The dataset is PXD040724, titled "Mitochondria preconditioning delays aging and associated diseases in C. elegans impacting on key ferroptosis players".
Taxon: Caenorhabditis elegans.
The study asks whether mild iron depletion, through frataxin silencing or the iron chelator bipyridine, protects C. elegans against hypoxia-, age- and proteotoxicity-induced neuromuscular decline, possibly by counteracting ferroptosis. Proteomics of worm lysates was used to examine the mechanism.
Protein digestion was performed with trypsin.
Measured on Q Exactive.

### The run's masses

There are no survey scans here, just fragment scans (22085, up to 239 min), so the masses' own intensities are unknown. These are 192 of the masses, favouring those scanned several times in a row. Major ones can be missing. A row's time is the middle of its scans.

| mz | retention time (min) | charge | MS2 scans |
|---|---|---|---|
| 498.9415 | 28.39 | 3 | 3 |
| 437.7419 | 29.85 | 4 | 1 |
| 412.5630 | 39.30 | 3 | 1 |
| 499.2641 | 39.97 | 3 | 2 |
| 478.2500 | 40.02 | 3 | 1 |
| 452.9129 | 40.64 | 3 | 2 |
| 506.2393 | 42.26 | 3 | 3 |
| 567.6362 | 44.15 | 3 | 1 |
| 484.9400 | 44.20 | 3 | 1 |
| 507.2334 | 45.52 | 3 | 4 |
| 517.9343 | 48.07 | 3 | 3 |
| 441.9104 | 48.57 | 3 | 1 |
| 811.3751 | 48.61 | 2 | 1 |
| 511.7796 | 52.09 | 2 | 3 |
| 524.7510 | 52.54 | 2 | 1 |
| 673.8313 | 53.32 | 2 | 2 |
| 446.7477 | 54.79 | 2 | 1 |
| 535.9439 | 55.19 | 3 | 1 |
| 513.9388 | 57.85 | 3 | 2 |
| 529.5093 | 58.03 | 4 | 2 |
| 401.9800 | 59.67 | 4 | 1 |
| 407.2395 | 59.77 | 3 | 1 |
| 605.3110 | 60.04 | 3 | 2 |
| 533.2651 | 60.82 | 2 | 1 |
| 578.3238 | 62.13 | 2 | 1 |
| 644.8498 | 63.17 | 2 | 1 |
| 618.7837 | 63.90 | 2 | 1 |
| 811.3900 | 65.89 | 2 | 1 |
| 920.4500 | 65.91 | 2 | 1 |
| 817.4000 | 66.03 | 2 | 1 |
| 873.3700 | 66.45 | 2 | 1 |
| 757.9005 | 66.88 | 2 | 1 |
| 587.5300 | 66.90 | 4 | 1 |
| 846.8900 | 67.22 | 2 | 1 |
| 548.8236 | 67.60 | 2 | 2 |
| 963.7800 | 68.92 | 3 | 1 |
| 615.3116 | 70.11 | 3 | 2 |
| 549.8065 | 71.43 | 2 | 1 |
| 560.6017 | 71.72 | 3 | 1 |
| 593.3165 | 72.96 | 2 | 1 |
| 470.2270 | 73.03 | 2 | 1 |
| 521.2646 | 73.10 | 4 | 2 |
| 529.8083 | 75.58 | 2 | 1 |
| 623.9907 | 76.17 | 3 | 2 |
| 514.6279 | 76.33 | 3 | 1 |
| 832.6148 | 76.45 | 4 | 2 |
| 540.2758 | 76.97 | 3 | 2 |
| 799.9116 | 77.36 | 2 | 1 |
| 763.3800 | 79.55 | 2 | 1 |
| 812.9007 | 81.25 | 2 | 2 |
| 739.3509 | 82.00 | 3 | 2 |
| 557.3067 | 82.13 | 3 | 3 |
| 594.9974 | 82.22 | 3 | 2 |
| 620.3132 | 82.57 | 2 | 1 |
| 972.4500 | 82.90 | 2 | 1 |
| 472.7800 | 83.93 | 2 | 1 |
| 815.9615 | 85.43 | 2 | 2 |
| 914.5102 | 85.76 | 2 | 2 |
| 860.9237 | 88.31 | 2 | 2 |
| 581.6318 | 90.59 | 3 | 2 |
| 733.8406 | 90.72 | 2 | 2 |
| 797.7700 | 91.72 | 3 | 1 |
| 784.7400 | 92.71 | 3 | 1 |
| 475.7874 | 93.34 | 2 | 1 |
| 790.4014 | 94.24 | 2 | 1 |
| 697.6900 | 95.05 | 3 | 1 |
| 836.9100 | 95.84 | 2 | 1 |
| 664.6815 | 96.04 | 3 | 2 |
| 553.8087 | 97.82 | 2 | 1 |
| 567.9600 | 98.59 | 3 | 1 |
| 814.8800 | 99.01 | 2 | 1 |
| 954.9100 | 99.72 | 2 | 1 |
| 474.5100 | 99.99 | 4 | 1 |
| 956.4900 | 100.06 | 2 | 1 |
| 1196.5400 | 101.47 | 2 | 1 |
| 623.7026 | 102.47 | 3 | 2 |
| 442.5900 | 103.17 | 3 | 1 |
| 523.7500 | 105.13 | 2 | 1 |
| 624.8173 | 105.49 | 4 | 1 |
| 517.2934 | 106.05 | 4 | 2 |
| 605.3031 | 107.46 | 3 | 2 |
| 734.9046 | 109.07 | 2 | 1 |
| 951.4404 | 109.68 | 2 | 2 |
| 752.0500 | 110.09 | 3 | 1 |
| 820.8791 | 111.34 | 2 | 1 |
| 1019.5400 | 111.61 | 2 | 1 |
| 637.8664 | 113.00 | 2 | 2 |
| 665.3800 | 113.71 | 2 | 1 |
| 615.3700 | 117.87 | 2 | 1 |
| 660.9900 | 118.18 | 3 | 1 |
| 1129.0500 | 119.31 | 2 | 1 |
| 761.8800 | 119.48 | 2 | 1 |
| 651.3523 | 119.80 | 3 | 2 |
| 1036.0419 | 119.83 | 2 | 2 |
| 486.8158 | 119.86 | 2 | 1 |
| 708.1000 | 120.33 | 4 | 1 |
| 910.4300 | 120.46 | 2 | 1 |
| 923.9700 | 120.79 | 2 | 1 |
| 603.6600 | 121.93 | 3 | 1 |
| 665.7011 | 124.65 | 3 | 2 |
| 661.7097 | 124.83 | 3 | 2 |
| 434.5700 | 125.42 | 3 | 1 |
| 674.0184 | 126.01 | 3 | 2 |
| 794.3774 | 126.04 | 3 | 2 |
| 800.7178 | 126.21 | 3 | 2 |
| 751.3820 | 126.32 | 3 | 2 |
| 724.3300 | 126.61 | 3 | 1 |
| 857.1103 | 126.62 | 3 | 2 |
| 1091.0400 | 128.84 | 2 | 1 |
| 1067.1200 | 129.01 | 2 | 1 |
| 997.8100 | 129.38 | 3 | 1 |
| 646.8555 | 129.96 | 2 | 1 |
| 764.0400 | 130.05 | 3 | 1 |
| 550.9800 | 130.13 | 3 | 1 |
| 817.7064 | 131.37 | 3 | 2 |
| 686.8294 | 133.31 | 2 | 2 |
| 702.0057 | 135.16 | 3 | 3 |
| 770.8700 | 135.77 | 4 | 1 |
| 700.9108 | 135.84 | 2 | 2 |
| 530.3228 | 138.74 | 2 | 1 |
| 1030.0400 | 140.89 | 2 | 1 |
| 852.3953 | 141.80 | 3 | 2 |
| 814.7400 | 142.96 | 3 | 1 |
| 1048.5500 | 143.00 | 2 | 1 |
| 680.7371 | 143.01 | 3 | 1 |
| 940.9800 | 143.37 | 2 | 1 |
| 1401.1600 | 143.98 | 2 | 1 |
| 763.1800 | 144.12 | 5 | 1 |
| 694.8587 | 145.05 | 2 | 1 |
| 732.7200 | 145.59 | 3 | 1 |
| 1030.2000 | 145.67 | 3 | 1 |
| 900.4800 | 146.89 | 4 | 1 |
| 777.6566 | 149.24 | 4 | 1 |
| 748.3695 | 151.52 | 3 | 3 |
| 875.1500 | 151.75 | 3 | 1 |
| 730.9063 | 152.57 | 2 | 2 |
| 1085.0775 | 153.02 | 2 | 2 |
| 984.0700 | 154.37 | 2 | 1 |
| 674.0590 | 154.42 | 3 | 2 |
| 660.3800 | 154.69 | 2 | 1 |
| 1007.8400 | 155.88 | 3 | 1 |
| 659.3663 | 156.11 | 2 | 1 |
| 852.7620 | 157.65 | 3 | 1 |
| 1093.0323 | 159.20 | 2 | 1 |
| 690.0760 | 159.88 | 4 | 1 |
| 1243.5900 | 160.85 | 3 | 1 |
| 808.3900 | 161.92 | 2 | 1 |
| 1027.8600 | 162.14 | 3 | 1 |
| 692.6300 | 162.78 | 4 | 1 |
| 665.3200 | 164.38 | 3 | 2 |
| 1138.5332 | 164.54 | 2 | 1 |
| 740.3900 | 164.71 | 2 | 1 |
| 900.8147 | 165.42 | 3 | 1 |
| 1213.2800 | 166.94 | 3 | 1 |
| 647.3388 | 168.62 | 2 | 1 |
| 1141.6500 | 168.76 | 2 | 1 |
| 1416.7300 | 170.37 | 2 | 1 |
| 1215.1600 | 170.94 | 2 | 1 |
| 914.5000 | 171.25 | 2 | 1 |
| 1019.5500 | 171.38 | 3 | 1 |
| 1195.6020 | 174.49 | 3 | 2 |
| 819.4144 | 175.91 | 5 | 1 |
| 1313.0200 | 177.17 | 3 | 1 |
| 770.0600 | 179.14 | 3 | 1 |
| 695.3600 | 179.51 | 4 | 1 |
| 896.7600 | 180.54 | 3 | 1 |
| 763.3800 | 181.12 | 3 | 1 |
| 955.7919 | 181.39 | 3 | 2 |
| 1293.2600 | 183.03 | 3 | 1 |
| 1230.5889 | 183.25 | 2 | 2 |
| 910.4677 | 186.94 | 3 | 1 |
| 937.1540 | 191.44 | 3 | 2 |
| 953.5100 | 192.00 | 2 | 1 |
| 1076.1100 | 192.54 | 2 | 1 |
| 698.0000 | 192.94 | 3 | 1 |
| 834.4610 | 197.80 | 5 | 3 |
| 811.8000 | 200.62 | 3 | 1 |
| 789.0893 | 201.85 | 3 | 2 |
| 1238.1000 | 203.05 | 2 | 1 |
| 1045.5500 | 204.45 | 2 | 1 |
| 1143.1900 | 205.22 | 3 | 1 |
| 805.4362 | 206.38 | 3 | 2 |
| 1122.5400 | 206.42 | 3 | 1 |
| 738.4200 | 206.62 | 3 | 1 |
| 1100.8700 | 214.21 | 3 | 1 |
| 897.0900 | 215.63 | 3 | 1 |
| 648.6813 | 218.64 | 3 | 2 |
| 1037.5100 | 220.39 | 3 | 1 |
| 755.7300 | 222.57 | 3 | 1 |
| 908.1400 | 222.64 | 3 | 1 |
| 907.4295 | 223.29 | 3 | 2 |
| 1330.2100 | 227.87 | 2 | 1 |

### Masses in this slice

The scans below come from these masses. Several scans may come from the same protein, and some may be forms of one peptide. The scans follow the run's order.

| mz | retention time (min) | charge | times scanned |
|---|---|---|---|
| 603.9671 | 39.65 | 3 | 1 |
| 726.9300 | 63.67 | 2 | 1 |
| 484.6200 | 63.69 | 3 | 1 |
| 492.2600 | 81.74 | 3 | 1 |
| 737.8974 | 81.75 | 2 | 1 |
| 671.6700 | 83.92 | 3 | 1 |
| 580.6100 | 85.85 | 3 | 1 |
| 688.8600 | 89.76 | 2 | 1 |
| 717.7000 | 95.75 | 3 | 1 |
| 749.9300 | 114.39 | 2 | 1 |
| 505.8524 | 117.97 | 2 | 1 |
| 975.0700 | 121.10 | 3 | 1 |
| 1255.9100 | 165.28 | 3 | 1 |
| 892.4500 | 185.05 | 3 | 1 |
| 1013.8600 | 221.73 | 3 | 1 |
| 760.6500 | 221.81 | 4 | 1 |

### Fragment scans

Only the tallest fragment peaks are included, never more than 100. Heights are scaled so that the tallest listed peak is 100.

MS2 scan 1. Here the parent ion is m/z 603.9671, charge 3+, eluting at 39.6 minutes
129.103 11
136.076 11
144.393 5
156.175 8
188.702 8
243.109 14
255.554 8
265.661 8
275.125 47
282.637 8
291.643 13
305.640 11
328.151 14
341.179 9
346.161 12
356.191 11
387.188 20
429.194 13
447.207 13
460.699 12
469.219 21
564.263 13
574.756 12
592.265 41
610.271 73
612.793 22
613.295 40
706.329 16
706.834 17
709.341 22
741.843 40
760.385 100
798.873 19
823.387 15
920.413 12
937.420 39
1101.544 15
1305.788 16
Candidate: HHATYVNNLNQIEEK
Estimated probability: 99%
Also possible: none found
Peak assignments: 760.385: y6, 1101.544: y9, 275.125: b2, 346.161: b3, 447.207: b4, 610.271: b5, 305.640: b5^2, 709.341: b6, 823.387: b7, 937.420: b8, 469.219: b8^2, 129.103: y1-H2O, 387.188: y3-H2O, 328.151: b3-H2O, 429.194: b4-H2O, 592.265: b5-H2O, 920.413: b8-NH3, 460.699: b8-NH3^2, 243.109: internal NQ, 356.191: internal LNQ, 136.076: imm Y

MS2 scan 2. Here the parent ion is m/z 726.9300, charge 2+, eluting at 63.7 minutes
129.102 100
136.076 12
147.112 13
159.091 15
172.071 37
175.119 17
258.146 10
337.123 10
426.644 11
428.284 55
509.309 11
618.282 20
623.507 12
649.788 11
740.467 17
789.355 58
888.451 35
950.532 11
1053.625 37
Candidate: GNVKEAIALQPALK isolated at M+1
Estimated probability: 90%
Also possible: none found
Peak assignments: 147.112: y1, 428.284: y4, 740.467: y7, 1053.625: y10, 172.071: b2, 129.102: y1-H2O

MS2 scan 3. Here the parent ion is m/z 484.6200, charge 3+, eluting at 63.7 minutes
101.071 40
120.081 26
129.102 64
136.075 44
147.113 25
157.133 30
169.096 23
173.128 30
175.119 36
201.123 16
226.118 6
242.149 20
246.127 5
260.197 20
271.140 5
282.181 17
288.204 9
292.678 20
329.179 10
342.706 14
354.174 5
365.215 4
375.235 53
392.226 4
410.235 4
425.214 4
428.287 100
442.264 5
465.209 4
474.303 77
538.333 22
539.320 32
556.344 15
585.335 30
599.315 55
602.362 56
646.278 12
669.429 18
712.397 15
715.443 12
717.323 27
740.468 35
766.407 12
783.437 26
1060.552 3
Candidate: GNVKEAIALQPALK
Estimated probability: 90%
Also possible: none found
Peak assignments: 147.113: y1, 260.197: y2, 428.287: y4, 556.344: y5, 669.429: y6, 740.468: y7, 271.140: b3, 599.315: b6, 712.397: b7, 783.437: b8, 392.226: b8^2, 129.102: y1-H2O, 539.320: y5-NH3, 766.407: b8-NH3, 282.181: internal PAL, 329.179: internal KEA, 442.264: internal KEAI, 101.071: imm Q
Probably mixed in: ENKEYALQVSIR, 3+, precursor 483.93. Ions: 175.119: y1, 288.204: y2, 375.235: y3, 474.303: y4, 602.362: y5, 715.443: y6

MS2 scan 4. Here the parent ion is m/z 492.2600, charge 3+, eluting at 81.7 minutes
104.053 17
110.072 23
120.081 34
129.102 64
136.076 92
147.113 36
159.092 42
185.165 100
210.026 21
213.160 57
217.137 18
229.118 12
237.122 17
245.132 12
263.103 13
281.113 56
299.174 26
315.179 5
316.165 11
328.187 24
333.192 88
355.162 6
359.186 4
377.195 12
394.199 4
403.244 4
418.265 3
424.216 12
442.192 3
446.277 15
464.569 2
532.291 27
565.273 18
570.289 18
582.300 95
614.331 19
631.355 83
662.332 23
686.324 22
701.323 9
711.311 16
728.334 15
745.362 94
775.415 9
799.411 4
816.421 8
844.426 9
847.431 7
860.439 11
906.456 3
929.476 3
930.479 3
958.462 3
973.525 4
Candidate: NVRPDYVNAIWK
Estimated probability: 90%
Also possible: none found
Peak assignments: 147.113: y1, 333.192: y2, 446.277: y3, 631.355: y5, 582.300: b5, 745.362: b6, 844.426: b7, 129.102: y1-H2O, 315.179: y2-H2O, 316.165: y2-NH3, 614.331: y5-NH3, 565.273: b5-NH3, 728.334: b6-NH3, 136.076: imm Y, 159.092: imm W

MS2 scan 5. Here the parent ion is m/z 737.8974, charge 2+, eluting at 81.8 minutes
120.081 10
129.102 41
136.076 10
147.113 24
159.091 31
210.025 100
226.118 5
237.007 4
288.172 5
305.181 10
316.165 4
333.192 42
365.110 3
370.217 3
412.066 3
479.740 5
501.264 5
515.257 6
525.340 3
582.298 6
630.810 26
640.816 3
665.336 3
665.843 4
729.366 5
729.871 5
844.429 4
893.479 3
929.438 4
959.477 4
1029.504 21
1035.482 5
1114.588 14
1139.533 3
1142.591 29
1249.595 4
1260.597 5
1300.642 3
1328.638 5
Same neutral mass as scan 4, at another charge and at about the same time. Recurring here: scan 4's b5, b7, y1 and y2.
Candidate: NVRPDYVNAIWK
Estimated probability: 99%
Also possible: none found
Peak assignments: 147.113: y1, 333.192: y2, 893.479: y7, 370.217: b3, 582.298: b5, 844.429: b7, 479.740: b8^2, 1029.504: b9, 515.257: b9^2, 1142.591: b10, 129.102: y1-H2O, 316.165: y2-NH3, 136.076: imm Y, 159.091: imm W

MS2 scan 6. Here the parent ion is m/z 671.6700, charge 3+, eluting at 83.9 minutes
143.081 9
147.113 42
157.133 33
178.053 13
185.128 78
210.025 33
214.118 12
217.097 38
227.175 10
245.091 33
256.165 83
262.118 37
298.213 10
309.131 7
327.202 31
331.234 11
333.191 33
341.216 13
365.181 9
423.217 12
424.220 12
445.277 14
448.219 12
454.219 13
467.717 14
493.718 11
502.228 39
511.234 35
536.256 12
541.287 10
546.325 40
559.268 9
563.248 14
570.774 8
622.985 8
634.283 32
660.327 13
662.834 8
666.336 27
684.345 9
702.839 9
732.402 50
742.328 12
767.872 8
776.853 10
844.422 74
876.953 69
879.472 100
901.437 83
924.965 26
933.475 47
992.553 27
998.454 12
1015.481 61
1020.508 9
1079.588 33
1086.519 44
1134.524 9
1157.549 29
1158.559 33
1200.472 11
Candidate: FNGGGHINHSIFWTNLAK
Estimated probability: 90%
Also possible: none found
Peak assignments: 147.113: y1, 331.234: y3, 445.277: y4, 546.325: y5, 732.402: y6, 879.472: y7, 992.553: y8, 1079.588: y9, 933.475: y17^2, 262.118: b2, 467.717: b9^2, 511.234: b10^2, 245.091: b2-NH3, 502.228: b10-H2O^2, 559.268: b11-NH3^2, 309.131: internal GGGH
Probably mixed in: LAAANGPLADDWK, 2+, precursor 671.34. Ions: 185.128: b2, 256.165: b3, 327.202: b4, 333.191: y2, 448.219: y3, 563.248: y4, 634.283: y5, 844.422: y7, 901.437: y8, 1015.481: y9, 1086.519: y10

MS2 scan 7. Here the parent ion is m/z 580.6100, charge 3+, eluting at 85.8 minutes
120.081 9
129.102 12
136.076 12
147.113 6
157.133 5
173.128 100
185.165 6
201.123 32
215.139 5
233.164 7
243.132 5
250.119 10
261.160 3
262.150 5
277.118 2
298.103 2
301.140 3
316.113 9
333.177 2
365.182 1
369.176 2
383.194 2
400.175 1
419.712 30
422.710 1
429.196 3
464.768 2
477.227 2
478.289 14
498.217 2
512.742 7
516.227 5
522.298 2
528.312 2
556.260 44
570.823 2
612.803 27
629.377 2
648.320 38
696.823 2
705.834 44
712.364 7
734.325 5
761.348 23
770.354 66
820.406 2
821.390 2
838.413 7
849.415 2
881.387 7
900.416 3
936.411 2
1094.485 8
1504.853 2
Candidate: SLEDAISADTSGDFRR
Estimated probability: 99%
Also possible: none found
Peak assignments: 478.289: y3, 838.413: y7, 419.712: y7^2, 477.227: y8^2, 512.742: y9^2, 556.260: y10^2, 612.803: y11^2, 648.320: y12^2, 705.834: y13^2, 770.354: y14^2, 201.123: b2, 516.227: b5, 820.406: y7-H2O, 821.390: y7-NH3, 936.411: y8-NH3, 1094.485: y10-NH3, 696.823: y13-H2O^2, 761.348: y14-H2O^2, 498.217: b5-H2O, 173.128: a2, 215.139: internal LE-CO, 243.132: internal LE, 298.103: internal EDA-H2O, 316.113: internal EDA, 429.196: internal LEDA, 120.081: imm F

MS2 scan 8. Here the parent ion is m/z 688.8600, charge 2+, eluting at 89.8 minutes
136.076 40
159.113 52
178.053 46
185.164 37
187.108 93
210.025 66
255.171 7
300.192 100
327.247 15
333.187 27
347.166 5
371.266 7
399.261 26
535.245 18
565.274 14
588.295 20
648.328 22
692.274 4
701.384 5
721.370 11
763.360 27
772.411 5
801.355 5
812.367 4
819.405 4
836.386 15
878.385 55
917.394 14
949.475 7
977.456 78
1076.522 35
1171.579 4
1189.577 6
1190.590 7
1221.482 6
Candidate: SVLVVDDISDTGR isolated at M+1
Estimated probability: 90%
Also possible: none found
Peak assignments: 333.187: y3, 535.245: y5, 648.328: y6, 763.360: y7, 878.385: y8, 977.456: y9, 1076.522: y10, 187.108: b2, 300.192: b3, 399.261: b4, 159.113: a2, 371.266: a4

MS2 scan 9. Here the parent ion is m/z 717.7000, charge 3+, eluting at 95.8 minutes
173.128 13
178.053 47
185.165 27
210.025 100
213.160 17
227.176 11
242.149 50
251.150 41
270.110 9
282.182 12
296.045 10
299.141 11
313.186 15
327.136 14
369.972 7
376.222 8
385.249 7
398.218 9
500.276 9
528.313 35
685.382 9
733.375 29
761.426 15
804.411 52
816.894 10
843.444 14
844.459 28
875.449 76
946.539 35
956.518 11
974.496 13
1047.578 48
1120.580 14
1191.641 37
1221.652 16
Candidate: IHFKPYFDEVAASEQLEK
Estimated probability: 90%
Also possible: none found
Peak assignments: 733.375: y6, 804.411: y7, 875.449: y8, 251.150: b2, 398.218: b3, 500.276: y4-NH3, 956.518: y9-H2O, 242.149: internal VAA

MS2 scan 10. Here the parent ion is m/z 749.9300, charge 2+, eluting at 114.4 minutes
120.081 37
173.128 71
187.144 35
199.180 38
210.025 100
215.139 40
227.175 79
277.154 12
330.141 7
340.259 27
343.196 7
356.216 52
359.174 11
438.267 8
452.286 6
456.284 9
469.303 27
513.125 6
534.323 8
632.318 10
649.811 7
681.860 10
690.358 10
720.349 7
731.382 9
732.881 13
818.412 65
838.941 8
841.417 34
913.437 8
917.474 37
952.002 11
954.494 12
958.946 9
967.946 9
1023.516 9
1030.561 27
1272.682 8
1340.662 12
Candidate: ILEILVSVNNTQR
Estimated probability: 99%
Also possible: none found
Peak assignments: 632.318: y5, 731.382: y6, 818.412: y7, 917.474: y8, 1030.561: y9, 1272.682: y11, 227.175: b2, 356.216: b3, 469.303: b4, 199.180: a2, 330.141: internal NNT

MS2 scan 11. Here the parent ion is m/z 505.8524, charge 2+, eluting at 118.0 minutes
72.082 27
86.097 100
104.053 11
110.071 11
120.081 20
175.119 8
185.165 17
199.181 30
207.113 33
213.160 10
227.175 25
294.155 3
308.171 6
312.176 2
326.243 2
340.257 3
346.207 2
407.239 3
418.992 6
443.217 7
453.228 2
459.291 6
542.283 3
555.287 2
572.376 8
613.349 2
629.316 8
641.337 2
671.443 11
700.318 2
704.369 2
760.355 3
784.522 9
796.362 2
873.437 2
Candidate: LLIVILQAK
Estimated probability: 99%
Also possible: none found
Peak assignments: 346.207: y3, 459.291: y4, 572.376: y5, 671.443: y6, 784.522: y7, 227.175: b2, 340.257: b3, 199.181: a2, 185.165: internal IV-CO, 213.160: internal IV, 326.243: internal LIV, 72.082: imm V, 86.097: imm L/I
Probably mixed in: SFIGHVLMSVMHR, 3+, precursor 505.26. Ions: 175.119: y1, 312.176: y2, 443.217: y3, 542.283: y4, 629.316: y5, 641.337: b6, 760.355: y6, 873.437: y7

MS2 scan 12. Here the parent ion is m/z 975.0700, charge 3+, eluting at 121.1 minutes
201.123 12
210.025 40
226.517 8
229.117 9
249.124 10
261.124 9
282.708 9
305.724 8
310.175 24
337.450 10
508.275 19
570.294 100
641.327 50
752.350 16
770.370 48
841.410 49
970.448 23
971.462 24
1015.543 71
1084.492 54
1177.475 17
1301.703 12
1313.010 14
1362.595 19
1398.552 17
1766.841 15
Candidate: GFDLGNHFC(cam)EYGYDYNEAEAPYYK isolated at M+1
Estimated probability: 85%
Also possible: none found
Peak assignments: 310.175: y2, 570.294: y4, 641.327: y5, 770.370: y6, 841.410: y7, 970.448: y8, 1084.492: y9, 1362.595: y11, 1177.475: b10, 201.123: internal DL-CO, 229.117: internal DL, 261.124: internal PY

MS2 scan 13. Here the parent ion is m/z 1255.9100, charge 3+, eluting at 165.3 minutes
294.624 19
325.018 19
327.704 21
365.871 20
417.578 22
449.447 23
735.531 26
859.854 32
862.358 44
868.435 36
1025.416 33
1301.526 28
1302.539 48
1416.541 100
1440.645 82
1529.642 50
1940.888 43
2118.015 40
Candidate: LADDGTVLTPDGKPTN(deam)DDPLSLIDFEYC(cam)SYNYR
Estimated probability: 55%
Also possible: none found
Peak assignments: 862.358: y6, 1025.416: y7, 1301.526: y9, 1416.541: y10, 1529.642: y11, 1440.645: y24^2, 868.435: b9-H2O

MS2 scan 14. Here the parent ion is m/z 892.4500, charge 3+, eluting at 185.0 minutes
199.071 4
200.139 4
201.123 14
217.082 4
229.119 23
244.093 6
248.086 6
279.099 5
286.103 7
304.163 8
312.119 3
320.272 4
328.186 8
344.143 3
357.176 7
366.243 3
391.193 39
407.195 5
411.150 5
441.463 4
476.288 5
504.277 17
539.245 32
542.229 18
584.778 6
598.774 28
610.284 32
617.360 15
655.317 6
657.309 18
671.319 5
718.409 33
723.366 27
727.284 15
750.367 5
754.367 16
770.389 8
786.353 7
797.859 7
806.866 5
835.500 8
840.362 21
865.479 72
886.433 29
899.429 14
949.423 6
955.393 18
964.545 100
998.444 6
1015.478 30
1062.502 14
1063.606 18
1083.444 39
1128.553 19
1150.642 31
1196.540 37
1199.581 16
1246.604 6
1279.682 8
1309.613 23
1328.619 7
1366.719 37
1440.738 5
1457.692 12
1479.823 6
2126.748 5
Candidate: VHC(cam)QSDIDQLLSESVVFTLLSER
Estimated probability: 99%
Also possible: none found
Peak assignments: 304.163: y2, 391.193: y3, 504.277: y4, 617.360: y5, 718.409: y6, 865.479: y7, 964.545: y8, 1063.606: y9, 1150.642: y10, 1279.682: y11, 1366.719: y12, 1479.823: y13, 727.284: b6, 840.362: b7, 955.393: b8, 1083.444: b9, 542.229: b9^2, 1196.540: b10, 598.774: b10^2, 1309.613: b11, 655.317: b11^2, 806.866: b14^2, 797.859: b14-H2O^2, 886.433: prec-H2O^3, 199.071: internal SE-H2O, 201.123: internal LS, 217.082: internal SE, 244.093: internal DQ, 344.143: internal DID, 357.176: internal IDQ
Probably mixed in: LDVEEALEYLAKYDN, 2+, precursor 892.93. Ions: 229.119: b2, 248.086: y2, 328.186: b3, 411.150: y3, 539.245: y4, 610.284: y5, 657.309: b6, 723.366: y6, 770.389: b7, 899.429: b8, 1015.478: y8, 1062.502: b9, 1128.553: y9

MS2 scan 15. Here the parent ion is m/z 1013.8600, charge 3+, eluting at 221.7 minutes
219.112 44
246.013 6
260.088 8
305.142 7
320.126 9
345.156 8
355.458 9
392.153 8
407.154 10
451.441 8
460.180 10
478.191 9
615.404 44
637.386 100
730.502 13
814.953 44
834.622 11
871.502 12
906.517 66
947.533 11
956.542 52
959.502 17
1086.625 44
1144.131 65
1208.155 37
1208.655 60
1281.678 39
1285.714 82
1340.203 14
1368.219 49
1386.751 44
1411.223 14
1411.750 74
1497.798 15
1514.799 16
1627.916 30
Candidate: AFSGDFEDFLVALLQTPTKLDVTELNR
Estimated probability: 90%
Also possible: none found
Peak assignments: 959.502: y8, 1285.714: y11, 1386.751: y12, 1514.799: y13, 1627.916: y14, 906.517: y16^2, 1208.155: y21^2, 1281.678: y22^2, 1411.223: y25^2, 219.112: b2, 478.191: b5, 1497.798: y13-NH3, 947.533: y17-NH3^2, 345.156: b4-H2O, 460.180: b5-H2O, 260.088: internal SGD, 407.154: internal FSGD, 1208.655: y21^2 iso1

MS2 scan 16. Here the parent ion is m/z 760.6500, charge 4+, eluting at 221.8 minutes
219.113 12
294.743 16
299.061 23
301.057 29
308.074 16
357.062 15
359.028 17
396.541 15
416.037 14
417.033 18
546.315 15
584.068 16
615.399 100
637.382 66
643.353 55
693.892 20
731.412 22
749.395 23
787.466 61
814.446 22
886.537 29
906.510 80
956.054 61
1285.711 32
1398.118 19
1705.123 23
The same neutral mass as scan 15, in a different charge state and at about the same time. The peaks in common include scan 15's b2, y11 and y16^2.
Candidate: AFSGDFEDFLVALLQTPTKLDVTELNR
Estimated probability: 90%
Also possible: none found
Peak assignments: 731.412: y6, 1285.711: y11, 643.353: y11^2, 693.892: y12^2, 814.446: y14^2, 906.510: y16^2, 956.054: y17^2, 219.113: b2, 749.395: y13-NH3^2

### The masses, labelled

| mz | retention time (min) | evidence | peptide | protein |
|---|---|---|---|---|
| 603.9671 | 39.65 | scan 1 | HHATYVNNLNQIEEK | sod-2 (or a close relative) |
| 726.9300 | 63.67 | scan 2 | GNVKEAIALQPALK isolated at M+1 | sod-2 |
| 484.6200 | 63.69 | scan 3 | GNVKEAIALQPALK | sod-2 |
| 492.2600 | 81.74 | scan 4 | NVRPDYVNAIWK | sod-2 |
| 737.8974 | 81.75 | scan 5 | NVRPDYVNAIWK | sod-2 |
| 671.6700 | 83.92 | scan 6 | FNGGGHINHSIFWTNLAK | sod-2 (or a close relative) |
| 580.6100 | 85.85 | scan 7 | SLEDAISADTSGDFRR | nex-3 |
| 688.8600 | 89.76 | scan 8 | SVLVVDDISDTGR isolated at M+1 | - |
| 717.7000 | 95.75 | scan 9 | IHFKPYFDEVAASEQLEK | nex-3 |
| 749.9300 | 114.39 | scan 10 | ILEILVSVNNTQR | nex-3 |
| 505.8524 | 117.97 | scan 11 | LLIVILQAK | nex-3 |
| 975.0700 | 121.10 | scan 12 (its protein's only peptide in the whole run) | GFDLGNHFC(cam)EYGYDYNEAEAPYYK isolated at M+1 | cka-1 (rests on one peptide) |
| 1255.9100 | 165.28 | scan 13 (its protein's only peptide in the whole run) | LADDGTVLTPDGKPTN(deam)DDPLSLIDFEYC(cam)SYNYR (uncertain) | cka-1, if the peptide is right (rests on one peptide) |
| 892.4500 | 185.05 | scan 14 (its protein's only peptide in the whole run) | VHC(cam)QSDIDQLLSESVVFTLLSER | cka-1 (rests on one peptide) |
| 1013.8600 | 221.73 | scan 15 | AFSGDFEDFLVALLQTPTKLDVTELNR | nex-3 |
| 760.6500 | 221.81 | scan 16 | AFSGDFEDFLVALLQTPTKLDVTELNR | nex-3 |

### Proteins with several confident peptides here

- Scans 1, 2, 3, 4, 5 and 6: 4 peptides of Superoxide dismutase [Mn] 1, mitochondrial (sod-2, P31161). These scans cover residues 54-68, 76-107 and 194-205 of its 221 residues. 2 of the peptides could also come from a close relative.
- Scans 7, 9, 10, 11, 15 and 16: 5 peptides of Annexin (nex-3, Q27473). These scans cover residues 6-23, 33-45, 67-93 and 131-155 of its 317 residues.
- Scans 12 and 14: 2 peptides of Choline/ethanolamine kinase (cka-1, O17610). These scans cover residues 148-170 and 343-366 of its 474 residues. Scan 13 may belong here too.